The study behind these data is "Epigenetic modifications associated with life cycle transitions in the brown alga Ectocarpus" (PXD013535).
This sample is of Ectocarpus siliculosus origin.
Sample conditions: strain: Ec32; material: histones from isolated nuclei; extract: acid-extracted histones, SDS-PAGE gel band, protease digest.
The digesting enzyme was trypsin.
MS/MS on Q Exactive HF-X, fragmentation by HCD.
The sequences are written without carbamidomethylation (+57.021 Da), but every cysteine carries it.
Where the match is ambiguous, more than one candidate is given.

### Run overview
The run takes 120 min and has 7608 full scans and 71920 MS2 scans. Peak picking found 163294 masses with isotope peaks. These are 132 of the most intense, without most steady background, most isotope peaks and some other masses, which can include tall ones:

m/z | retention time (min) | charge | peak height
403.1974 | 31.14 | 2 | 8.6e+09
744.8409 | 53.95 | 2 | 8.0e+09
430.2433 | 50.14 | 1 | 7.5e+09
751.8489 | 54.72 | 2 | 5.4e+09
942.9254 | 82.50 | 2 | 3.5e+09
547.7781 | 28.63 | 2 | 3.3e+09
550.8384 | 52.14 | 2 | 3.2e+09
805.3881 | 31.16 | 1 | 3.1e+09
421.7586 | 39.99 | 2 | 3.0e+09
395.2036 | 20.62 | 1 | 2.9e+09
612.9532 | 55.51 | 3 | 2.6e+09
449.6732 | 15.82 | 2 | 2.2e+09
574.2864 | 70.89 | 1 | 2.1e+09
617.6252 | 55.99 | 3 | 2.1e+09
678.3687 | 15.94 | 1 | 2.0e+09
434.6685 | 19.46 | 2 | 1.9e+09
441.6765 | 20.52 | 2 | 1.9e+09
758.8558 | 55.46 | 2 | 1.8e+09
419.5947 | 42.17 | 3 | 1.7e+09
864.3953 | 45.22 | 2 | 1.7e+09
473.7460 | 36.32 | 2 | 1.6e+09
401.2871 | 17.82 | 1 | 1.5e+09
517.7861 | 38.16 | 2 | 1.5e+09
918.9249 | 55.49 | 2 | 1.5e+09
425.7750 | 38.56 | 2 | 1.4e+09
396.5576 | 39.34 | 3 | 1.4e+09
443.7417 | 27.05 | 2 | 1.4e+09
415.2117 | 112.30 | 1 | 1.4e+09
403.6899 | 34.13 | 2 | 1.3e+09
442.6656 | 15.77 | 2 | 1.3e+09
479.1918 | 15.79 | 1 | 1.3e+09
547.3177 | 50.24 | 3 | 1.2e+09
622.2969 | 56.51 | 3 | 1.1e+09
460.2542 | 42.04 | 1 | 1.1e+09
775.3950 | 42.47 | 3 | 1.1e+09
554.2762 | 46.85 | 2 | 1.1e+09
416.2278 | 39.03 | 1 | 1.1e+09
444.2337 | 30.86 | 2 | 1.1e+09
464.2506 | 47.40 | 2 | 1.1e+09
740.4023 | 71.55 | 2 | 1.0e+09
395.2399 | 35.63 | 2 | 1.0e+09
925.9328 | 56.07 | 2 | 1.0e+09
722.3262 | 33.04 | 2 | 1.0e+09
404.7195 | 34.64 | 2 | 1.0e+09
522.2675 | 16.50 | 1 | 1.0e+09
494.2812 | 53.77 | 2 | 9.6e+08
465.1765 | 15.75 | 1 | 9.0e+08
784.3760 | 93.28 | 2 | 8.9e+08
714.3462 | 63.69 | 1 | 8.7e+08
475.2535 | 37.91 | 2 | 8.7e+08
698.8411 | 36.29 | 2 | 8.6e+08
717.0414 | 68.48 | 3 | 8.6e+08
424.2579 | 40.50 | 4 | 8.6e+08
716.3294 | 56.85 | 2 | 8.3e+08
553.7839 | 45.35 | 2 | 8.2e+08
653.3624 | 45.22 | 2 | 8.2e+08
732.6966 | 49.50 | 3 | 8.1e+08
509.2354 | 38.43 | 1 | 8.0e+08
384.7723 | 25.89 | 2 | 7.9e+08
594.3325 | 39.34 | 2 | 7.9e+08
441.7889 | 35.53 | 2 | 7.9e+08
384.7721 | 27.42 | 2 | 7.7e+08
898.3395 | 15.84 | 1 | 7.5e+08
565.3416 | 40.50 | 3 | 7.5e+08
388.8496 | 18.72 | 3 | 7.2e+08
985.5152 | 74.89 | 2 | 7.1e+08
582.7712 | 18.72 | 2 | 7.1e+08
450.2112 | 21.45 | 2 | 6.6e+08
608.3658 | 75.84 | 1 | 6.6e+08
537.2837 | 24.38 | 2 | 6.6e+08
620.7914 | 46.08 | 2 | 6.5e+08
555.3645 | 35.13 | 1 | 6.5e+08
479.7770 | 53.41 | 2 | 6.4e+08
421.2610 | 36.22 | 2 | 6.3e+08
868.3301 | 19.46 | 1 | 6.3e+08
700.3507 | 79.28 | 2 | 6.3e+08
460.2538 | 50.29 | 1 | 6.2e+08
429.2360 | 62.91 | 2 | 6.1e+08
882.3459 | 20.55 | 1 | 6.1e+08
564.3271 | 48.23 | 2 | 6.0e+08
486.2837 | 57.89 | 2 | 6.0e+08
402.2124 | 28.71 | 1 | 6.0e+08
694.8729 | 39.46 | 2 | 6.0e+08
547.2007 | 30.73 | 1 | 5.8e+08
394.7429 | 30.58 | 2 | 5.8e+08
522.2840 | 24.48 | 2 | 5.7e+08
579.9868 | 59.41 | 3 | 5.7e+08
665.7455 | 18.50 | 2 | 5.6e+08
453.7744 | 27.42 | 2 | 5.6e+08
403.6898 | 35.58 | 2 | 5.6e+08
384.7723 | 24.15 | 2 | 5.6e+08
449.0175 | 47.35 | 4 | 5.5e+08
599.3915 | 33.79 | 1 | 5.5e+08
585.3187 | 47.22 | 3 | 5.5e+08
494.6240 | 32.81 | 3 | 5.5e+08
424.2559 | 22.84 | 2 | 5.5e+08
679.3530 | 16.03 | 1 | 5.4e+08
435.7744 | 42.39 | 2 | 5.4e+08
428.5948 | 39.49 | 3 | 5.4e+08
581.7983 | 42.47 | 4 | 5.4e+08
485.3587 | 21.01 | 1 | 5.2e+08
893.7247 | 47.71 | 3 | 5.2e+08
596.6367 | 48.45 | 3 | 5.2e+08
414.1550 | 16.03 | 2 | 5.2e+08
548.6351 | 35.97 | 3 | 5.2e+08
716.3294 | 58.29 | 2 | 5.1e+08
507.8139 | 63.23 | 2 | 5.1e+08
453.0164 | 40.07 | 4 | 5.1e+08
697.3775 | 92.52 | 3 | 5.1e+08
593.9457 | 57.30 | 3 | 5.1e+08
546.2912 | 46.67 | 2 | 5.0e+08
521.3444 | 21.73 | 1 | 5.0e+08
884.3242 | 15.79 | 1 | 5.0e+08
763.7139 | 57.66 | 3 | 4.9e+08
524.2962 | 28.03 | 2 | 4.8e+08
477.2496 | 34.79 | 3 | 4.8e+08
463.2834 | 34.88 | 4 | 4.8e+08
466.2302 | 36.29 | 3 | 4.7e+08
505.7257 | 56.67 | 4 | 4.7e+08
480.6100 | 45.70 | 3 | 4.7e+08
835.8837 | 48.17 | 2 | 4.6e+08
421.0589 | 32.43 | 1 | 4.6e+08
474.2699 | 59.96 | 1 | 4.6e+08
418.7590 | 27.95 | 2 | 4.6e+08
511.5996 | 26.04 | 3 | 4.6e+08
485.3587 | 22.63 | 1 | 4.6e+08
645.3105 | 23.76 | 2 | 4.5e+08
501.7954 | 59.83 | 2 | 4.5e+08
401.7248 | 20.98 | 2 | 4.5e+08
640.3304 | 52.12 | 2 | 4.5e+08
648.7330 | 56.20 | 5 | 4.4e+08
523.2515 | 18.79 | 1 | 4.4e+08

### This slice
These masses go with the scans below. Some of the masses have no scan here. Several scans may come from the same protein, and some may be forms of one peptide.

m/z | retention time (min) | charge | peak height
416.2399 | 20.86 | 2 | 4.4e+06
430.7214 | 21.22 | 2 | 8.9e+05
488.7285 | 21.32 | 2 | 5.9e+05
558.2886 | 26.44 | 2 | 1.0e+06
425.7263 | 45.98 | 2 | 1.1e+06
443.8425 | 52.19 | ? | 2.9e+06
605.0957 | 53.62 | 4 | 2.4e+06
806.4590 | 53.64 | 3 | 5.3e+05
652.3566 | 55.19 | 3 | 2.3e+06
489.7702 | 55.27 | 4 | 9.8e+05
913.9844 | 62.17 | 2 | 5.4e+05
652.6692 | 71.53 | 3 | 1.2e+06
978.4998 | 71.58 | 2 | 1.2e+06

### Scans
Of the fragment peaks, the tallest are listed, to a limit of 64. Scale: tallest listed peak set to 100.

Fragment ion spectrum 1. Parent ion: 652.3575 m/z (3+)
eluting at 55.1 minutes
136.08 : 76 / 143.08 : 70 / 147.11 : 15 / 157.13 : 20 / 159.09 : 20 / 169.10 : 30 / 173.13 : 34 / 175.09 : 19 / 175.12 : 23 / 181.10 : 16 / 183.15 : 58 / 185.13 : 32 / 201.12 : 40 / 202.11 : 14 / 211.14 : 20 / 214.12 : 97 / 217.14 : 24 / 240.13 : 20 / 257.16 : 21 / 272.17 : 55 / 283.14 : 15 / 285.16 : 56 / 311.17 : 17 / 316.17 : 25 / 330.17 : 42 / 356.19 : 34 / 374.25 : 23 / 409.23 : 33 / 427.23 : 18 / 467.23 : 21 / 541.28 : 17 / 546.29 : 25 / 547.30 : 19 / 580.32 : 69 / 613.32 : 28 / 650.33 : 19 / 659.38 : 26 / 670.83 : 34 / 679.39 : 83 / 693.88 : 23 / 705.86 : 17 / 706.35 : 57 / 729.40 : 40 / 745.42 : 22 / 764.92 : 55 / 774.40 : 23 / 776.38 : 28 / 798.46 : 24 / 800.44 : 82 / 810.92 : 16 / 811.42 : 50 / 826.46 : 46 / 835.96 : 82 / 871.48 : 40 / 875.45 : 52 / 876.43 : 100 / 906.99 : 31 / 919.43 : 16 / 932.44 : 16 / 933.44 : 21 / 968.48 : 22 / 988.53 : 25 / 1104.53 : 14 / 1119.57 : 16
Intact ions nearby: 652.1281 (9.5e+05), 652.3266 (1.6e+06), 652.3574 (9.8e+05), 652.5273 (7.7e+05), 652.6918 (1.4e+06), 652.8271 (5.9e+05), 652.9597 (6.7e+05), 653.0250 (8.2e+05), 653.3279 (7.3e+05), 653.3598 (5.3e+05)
What each peak is: 147.11 y1, 745.42 y6, 693.88 y12^2+, 729.40 y13^2+, 764.92 y14^2+, 800.44 y15^2+, 835.96 y16^2+, 871.48 y17^2+, 906.99 y18^2+, 143.08 b2, 214.12 b3, 285.16 b4, 356.19 b5, 427.23 b6, 257.16 a4
Best candidate: AAAAAAAAAEAEKIAEIERK
Confidence: confident, 99%
Source protein: NAD(P)-binding domain-containing protein (Esi_0120_0054, D7FIH3)
Probably mixed in: LAMIVNDGTIEK/2 at m/z 652.35, with 185.13 b2, 316.17 b3, 776.38 y7, 875.45 y8, 988.53 y9, 1119.57 y10

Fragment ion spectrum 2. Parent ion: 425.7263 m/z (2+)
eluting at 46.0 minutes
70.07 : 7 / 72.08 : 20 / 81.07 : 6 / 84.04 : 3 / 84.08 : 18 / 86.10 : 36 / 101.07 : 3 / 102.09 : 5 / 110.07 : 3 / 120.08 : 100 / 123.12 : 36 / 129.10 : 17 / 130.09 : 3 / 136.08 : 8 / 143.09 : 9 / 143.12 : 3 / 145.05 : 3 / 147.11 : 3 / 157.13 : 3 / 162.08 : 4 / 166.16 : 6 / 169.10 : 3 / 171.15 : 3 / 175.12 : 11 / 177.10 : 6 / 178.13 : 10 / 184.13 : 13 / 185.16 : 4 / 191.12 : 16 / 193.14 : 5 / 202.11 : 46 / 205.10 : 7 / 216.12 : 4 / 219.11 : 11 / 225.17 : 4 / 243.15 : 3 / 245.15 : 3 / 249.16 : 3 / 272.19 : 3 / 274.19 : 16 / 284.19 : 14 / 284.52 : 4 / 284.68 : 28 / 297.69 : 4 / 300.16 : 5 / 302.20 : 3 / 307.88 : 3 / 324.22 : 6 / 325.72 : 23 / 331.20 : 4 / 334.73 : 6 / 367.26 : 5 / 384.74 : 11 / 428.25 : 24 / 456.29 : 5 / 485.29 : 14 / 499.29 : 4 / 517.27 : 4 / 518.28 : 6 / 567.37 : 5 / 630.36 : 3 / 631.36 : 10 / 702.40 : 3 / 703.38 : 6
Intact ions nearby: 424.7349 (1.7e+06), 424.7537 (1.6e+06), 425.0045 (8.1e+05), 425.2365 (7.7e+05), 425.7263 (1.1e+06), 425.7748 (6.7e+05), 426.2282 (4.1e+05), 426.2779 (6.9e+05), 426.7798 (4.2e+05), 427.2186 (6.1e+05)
What each peak is: 147.11 y1, 331.20 y3, 428.25 y4, 499.29 y5, 703.38 y7, 205.10 b2, 129.10 y1-H2O, 130.09 y1-NH3, 177.10 a2, 70.07 immonium P, 84.08 immonium K-NH3, 120.08 immonium F
Best candidate: FGFAPPSK
Confidence: confident, 99%
Source protein: NAD(P)-binding domain-containing protein (Esi_0120_0054, D7FIH3)

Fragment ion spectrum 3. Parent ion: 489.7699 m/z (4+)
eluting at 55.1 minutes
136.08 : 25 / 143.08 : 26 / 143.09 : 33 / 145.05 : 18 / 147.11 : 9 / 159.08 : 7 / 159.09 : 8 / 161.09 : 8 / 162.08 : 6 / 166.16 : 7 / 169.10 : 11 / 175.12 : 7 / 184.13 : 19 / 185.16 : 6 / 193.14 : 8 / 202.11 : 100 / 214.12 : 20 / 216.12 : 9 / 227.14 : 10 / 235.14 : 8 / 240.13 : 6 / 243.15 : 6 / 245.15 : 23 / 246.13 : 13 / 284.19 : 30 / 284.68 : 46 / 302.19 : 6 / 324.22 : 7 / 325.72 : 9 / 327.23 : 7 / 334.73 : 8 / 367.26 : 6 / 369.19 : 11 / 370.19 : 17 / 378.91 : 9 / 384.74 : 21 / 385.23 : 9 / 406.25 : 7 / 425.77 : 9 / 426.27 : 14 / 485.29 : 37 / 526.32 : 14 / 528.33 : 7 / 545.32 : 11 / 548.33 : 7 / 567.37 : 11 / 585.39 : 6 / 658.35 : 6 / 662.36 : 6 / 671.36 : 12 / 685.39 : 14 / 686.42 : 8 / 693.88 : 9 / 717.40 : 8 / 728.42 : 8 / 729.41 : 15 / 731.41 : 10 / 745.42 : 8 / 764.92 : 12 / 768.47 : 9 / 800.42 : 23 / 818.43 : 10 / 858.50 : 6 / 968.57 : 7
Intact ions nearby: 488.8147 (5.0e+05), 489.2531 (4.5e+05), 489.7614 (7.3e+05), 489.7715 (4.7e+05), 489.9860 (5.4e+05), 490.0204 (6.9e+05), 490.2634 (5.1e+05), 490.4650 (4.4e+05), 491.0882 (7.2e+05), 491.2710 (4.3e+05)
What each peak is: 147.11 y1, 745.42 y6, 858.50 y7, 693.88 y12^2+, 729.41 y13^2+, 764.92 y14^2+, 143.08 b2, 214.12 b3, 485.29 y8-NH3^2+
Best candidate: AAAAAAAAAEAEKIAEIERK selected as M+1
Confidence: probable, 90%
Source protein: NAD(P)-binding domain-containing protein (Esi_0120_0054, D7FIH3)

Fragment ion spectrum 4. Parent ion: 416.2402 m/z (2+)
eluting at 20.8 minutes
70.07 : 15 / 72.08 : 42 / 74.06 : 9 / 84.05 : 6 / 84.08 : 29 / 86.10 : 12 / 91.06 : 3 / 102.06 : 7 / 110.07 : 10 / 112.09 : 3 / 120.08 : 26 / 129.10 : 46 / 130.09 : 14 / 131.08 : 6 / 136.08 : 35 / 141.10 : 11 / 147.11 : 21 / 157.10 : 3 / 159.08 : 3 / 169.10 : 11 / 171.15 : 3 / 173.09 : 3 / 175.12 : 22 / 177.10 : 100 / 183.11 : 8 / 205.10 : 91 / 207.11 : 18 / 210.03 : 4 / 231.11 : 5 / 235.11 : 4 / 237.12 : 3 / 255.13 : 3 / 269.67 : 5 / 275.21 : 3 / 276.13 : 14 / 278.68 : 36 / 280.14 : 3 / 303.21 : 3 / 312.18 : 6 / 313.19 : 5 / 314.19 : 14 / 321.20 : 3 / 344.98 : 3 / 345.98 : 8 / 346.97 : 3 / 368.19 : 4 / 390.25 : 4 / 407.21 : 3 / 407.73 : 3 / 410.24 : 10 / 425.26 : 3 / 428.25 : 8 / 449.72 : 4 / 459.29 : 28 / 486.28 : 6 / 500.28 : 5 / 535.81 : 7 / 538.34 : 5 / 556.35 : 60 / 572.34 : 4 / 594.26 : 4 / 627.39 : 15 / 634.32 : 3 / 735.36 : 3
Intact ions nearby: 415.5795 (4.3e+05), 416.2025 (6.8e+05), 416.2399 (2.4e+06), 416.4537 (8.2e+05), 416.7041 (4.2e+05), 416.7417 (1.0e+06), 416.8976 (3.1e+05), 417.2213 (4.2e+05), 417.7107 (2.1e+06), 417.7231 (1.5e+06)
What each peak is: 147.11 y1, 275.21 y2, 459.29 y4, 556.35 y5, 278.68 y5^2+, 627.39 y6, 314.19 y6^2+, 205.10 b2, 276.13 b3, 129.10 y1-H2O, 130.09 y1-NH3, 538.34 y5-H2O, 269.67 y5-H2O^2+, 177.10 a2, 407.73 p-NH3^2+, 141.10 int. AP-CO, 169.10 int. AP, 313.19 int. PSK, 410.24 int. PPSK, 70.07 immonium P, 84.08 immonium K-NH3, 120.08 immonium F
Best candidate: GFAPPSKK
Confidence: confident, 98%
Source protein: NAD(P)-binding domain-containing protein (Esi_0120_0054, D7FIH3)

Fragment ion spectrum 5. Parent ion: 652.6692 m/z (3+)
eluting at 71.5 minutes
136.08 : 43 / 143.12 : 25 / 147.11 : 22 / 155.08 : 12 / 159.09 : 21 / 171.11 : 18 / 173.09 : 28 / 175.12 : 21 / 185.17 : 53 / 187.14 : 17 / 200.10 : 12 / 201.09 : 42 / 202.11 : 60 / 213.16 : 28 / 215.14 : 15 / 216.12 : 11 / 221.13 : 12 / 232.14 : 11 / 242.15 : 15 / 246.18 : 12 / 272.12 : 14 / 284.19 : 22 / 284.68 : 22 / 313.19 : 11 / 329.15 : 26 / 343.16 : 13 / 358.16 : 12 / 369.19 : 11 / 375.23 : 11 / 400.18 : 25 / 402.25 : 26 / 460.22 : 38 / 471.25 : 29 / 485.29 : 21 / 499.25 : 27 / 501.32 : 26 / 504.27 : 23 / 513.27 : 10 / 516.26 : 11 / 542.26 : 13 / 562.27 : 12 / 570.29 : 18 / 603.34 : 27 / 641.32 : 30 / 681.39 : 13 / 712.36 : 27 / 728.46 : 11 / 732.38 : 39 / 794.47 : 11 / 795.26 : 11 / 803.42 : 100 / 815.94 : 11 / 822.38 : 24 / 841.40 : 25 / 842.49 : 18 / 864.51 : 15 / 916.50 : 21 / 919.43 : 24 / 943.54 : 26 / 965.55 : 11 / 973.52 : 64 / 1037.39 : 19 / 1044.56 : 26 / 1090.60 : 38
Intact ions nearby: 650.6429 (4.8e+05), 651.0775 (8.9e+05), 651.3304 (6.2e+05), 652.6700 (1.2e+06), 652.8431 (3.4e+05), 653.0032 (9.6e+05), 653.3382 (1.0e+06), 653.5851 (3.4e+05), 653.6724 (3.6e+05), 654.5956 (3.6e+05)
What each peak is: 147.11 y1, 246.18 y2, 375.23 y3, 504.27 y4, 603.34 y5, 732.38 y6, 803.42 y7, 916.50 y8, 973.52 y9, 1044.56 y10, 201.09 b2, 329.15 b3, 400.18 b4, 499.25 b5, 570.29 b6, 641.32 b7, 712.36 b8, 841.40 b9, 173.09 a2, 200.10 int. AAG, 242.15 int. AVA, 272.12 int. AAE, 313.19 int. AVAA, 343.16 int. AAAE, 358.16 int. EVE
Best candidate: AEQAVAAAEAAGIAEVEEVK
Confidence: confident, 99%
Source protein: NAD(P)-binding domain-containing protein (Esi_0120_0054, D7FIH3)
Probably mixed in: LVFTNNLVGLGR/2 at m/z 651.88, with 175.12 y1, 213.16 b2, 232.14 y2, 501.32 y5, 842.49 y8, 943.54 y9, 1090.60 y10

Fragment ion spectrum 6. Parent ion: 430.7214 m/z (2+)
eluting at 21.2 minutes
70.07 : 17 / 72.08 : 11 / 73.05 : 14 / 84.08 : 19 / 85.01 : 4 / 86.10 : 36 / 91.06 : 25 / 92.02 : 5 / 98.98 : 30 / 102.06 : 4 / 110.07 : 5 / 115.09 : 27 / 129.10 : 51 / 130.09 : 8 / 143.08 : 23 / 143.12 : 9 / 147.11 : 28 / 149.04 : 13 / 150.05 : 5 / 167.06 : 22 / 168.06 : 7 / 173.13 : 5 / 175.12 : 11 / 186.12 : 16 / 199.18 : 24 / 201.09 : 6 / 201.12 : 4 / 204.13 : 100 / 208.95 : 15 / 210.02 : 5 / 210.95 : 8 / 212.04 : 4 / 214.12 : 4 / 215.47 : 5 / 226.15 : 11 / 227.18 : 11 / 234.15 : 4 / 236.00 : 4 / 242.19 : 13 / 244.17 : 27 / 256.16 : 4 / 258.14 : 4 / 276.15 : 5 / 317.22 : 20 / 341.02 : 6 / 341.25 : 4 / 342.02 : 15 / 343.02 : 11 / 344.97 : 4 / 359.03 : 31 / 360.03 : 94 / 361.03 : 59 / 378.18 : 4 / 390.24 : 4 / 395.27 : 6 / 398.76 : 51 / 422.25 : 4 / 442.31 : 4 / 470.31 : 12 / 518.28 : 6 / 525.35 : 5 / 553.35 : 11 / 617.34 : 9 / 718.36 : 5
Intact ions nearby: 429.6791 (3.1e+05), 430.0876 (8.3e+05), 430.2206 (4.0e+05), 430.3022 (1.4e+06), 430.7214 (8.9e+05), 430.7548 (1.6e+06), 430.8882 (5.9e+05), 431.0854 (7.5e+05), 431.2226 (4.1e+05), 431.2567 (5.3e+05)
What each peak is: 147.11 y1, 276.15 y2, 518.28 y4, 718.36 y6, 143.08 b2, 214.12 b3, 129.10 y1-H2O, 130.09 y1-NH3, 258.14 y2-H2O, 115.09 a2, 186.12 a3, 84.08 immonium K-NH3, 86.10 immonium L/I, 102.06 immonium E
Best candidate: AAAEIEEK
Confidence: confident, 98%
Source protein: NAD(P)-binding domain-containing protein (Esi_0120_0054, D7FIH3)

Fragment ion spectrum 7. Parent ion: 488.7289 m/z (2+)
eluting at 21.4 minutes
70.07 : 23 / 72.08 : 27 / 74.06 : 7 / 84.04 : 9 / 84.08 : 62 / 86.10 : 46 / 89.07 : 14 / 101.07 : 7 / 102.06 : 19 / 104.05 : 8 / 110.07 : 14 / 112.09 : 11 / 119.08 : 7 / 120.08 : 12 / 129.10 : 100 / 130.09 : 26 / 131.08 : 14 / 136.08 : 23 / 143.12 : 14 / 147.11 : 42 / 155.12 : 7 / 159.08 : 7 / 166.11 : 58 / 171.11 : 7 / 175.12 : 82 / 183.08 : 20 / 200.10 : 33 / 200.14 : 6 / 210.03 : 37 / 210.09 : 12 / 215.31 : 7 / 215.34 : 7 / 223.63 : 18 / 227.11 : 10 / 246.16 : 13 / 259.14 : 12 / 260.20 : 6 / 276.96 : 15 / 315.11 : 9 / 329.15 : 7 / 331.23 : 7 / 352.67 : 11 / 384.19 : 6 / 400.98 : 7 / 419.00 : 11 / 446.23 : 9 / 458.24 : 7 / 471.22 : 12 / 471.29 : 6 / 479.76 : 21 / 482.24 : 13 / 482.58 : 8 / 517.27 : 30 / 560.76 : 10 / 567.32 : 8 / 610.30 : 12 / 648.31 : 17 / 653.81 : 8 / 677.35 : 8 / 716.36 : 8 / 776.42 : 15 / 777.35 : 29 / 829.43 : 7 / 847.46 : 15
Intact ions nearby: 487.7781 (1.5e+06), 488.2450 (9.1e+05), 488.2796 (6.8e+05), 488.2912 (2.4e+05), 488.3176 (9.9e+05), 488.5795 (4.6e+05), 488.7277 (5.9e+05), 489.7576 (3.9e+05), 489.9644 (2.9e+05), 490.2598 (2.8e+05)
What each peak is: 175.12 y1, 246.16 y2, 446.23 y4, 517.27 y5, 259.14 y5^2+, 648.31 y6, 777.35 y7, 200.10 b2, 329.15 b3, 183.08 b2-NH3, 84.04 immonium E-H2O, 101.07 immonium Q, 102.06 immonium E, 104.05 immonium M, 112.09 immonium R-NH3
Best candidate: AQEMAAEAR
Confidence: confident, 99%
Source protein: NAD(P)-binding domain-containing protein (Esi_0120_0054, D7FIH3)

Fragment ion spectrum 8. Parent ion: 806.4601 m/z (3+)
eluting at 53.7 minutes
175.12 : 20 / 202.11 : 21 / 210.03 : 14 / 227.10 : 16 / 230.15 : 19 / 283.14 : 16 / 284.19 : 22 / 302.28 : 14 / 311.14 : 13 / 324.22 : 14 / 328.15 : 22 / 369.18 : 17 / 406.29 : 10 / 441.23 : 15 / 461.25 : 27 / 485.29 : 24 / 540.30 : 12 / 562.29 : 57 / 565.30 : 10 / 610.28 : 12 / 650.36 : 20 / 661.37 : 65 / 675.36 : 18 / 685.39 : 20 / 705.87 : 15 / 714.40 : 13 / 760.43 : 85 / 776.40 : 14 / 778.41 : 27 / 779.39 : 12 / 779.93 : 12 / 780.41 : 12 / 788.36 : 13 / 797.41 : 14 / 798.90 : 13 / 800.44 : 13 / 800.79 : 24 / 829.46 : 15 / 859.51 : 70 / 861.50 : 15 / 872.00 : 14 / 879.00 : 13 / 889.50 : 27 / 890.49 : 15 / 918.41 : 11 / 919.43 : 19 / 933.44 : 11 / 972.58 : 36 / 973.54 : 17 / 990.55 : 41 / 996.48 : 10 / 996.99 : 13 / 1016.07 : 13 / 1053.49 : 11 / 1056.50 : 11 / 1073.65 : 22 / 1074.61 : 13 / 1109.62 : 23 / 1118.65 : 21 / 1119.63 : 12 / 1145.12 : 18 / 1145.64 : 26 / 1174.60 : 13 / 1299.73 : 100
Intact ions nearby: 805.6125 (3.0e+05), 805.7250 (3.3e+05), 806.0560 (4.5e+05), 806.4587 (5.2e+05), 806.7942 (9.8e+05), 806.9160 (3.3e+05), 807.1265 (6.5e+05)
What each peak is: 175.12 y1, 461.25 y5, 661.37 y7, 760.43 y8, 859.51 y9, 972.58 y10, 1299.73 y13, 650.36 y13^2+, 872.00 y17^2+, 1109.62 y22^2+, 1145.12 y23^2+, 562.29 b6, 675.36 b7, 776.40 b8, 889.50 b9, 990.55 b10, 1118.65 b11, 779.93 b15^2+, 829.46 b16^2+, 879.00 b17^2+, 714.40 b14-H2O^2+, 800.44 p-H2O^3+, 800.79 p-NH3^3+, 227.10 int. PE, 230.15 int. TK, 328.15 int. PET, 441.23 int. PETI, 540.30 int. PETIV
Best candidate: KASTSSITLTKPETIVVVTGATGR
Confidence: confident, 99%
Source protein: NAD(P)-binding domain-containing protein (Esi_0120_0054, D7FIH3)

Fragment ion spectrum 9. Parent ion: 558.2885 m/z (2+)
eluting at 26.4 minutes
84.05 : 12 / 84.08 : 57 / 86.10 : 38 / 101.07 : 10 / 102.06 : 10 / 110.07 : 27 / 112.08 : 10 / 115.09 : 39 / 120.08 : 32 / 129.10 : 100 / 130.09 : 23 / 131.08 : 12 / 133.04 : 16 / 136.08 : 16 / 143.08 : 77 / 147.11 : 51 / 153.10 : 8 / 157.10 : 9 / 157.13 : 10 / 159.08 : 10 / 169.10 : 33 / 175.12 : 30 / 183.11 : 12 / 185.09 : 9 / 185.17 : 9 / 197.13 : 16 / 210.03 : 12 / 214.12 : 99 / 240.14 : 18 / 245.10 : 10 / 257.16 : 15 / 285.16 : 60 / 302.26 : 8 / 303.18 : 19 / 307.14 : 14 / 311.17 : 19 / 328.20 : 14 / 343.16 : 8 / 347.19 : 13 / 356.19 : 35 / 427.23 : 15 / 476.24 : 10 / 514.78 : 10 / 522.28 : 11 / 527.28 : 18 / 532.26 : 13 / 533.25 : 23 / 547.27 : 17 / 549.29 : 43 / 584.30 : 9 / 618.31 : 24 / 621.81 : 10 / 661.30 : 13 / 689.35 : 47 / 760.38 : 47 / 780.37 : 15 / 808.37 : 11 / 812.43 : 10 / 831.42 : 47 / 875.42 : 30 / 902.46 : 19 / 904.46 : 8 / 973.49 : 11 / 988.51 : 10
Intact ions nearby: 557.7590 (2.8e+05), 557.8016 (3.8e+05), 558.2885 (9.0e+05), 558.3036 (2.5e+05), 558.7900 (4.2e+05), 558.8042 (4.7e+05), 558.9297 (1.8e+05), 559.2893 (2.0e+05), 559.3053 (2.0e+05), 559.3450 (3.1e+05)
Against scan 1, the neutral mass is about 839.49 Da lighter. Recurring here: that scan's b2, b3, b4, b5, b6 and y1.
What each peak is: 147.11 y1, 347.19 y3, 476.24 y4, 547.27 y5, 618.31 y6, 689.35 y7, 760.38 y8, 831.42 y9, 902.46 y10, 973.49 y11, 143.08 b2, 214.12 b3, 285.16 b4, 356.19 b5, 427.23 b6, 129.10 y1-H2O, 130.09 y1-NH3, 115.09 a2, 257.16 a4, 328.20 a5, 343.16 int. AAAE, 84.05 immonium E-H2O, 84.08 immonium K-NH3, 102.06 immonium E
Best candidate: AAAAAAAAAEAEK
Confidence: confident, 99%
Source protein: NAD(P)-binding domain-containing protein (Esi_0120_0054, D7FIH3)

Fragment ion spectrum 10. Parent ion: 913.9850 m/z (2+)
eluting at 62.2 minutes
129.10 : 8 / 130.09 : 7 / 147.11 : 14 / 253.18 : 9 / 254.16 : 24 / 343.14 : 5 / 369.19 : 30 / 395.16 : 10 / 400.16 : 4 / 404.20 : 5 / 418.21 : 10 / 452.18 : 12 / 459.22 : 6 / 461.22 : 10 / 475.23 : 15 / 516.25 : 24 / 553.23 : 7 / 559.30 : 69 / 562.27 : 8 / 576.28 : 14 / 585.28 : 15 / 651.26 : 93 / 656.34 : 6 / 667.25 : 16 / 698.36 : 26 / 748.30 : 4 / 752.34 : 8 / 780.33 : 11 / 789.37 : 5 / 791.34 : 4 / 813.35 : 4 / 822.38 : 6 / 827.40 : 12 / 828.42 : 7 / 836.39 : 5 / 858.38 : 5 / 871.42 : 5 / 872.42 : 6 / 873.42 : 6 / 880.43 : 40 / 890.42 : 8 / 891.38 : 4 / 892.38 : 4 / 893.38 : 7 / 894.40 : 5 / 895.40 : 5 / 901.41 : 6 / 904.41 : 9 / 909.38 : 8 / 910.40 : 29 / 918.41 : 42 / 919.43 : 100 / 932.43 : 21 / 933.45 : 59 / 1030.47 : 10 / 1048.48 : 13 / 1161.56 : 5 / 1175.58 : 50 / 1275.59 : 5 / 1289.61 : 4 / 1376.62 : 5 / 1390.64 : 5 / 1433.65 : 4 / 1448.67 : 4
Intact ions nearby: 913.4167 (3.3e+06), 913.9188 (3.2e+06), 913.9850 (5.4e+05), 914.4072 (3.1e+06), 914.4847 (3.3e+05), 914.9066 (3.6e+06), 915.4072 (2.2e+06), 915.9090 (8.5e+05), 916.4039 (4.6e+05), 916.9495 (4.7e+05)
What each peak is: 656.34 y12-H2O^2+
Best candidate: AAAAAAAAAEAEKIAEIER
Confidence: possible, 60%
Alternatives: GVLHTTGGYLLGAAMTHK (unlikely, 5%); anything else (unlikely, 35%)
The fragments do not clearly separate these candidates.
Source protein: NAD(P)-binding domain-containing protein (Esi_0120_0054, D7FIH3), if the peptide is right

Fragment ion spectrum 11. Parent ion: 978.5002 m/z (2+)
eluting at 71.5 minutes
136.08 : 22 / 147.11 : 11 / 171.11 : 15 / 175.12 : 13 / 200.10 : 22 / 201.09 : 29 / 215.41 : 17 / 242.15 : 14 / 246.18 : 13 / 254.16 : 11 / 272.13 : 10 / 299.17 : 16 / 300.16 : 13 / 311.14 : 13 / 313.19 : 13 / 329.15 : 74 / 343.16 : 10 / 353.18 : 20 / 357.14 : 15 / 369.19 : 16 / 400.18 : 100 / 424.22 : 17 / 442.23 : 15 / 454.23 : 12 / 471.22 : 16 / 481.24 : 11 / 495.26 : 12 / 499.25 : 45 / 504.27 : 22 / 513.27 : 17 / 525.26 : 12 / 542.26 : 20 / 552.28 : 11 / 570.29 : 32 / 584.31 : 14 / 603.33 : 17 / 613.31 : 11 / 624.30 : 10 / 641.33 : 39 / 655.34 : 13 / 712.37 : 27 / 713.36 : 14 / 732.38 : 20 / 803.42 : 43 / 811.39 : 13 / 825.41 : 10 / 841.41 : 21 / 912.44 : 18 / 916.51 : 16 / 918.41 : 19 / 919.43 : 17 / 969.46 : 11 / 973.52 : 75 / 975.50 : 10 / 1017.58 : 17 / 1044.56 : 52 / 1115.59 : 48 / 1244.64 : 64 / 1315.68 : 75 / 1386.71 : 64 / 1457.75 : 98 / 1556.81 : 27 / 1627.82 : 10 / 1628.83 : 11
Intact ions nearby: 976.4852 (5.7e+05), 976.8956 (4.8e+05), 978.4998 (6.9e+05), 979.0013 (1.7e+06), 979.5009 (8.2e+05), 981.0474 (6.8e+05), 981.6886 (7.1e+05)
The same neutral mass as scan 5, at another charge and at about the same time. The peaks in common include scan 5's y2, y4, y5, y6, y7, y8, y9 and y10.
What each peak is: 147.11 y1, 246.18 y2, 504.27 y4, 603.33 y5, 732.38 y6, 803.42 y7, 916.51 y8, 973.52 y9, 1044.56 y10, 1115.59 y11, 1244.64 y12, 1315.68 y13, 1386.71 y14, 1457.75 y15, 1556.81 y16, 201.09 b2, 329.15 b3, 400.18 b4, 499.25 b5, 570.29 b6, 641.33 b7, 712.37 b8, 841.41 b9, 912.44 b10, 311.14 b3-H2O, 481.24 b5-H2O, 552.28 b6-H2O, 624.30 b7-NH3, 171.11 int. AV, 200.10 int. QA, 242.15 int. AVA, 272.13 int. AAE, 299.17 int. QAV, 300.16 int. AEV, 313.19 int. AVAA, 343.16 int. AAAE
Best candidate: AEQAVAAAEAAGIAEVEEVK
Confidence: confident, 99%
Source protein: NAD(P)-binding domain-containing protein (Esi_0120_0054, D7FIH3)

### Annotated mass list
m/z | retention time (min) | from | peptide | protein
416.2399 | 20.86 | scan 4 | GFAPPSKK | NAD(P)-binding domain-containing protein (D7FIH3)
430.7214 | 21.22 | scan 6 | AAAEIEEK | NAD(P)-binding domain-containing protein (D7FIH3)
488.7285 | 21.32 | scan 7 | AQEMAAEAR | NAD(P)-binding domain-containing protein (D7FIH3)
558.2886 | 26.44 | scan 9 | AAAAAAAAAEAEK | NAD(P)-binding domain-containing protein (D7FIH3)
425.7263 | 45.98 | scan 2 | FGFAPPSK | NAD(P)-binding domain-containing protein (D7FIH3)
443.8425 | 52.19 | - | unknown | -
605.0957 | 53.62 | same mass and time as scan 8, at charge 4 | KASTSSITLTKPETIVVVTGATGR | NAD(P)-binding domain-containing protein (D7FIH3)
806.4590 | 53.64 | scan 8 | KASTSSITLTKPETIVVVTGATGR | NAD(P)-binding domain-containing protein (D7FIH3)
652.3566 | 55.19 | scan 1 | AAAAAAAAAEAEKIAEIERK | NAD(P)-binding domain-containing protein (D7FIH3)
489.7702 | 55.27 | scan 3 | AAAAAAAAAEAEKIAEIERK selected as M+1 | NAD(P)-binding domain-containing protein (D7FIH3)
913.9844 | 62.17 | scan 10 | AAAAAAAAAEAEKIAEIER (uncertain) | NAD(P)-binding domain-containing protein (D7FIH3), if the peptide is right
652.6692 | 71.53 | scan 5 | AEQAVAAAEAAGIAEVEEVK | NAD(P)-binding domain-containing protein (D7FIH3)
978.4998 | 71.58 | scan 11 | AEQAVAAAEAAGIAEVEEVK | NAD(P)-binding domain-containing protein (D7FIH3)

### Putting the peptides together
- Scans 1, 2, 3, 4, 5, 6, 7, 8, 9 and 11: 8 peptides of NAD(P)-binding domain-containing protein (Esi_0120_0054, D7FIH3). These scans cover residues 163-182, 383-410, 436-444 and 561-592 of its 928 residues. Scan 10 may belong here too.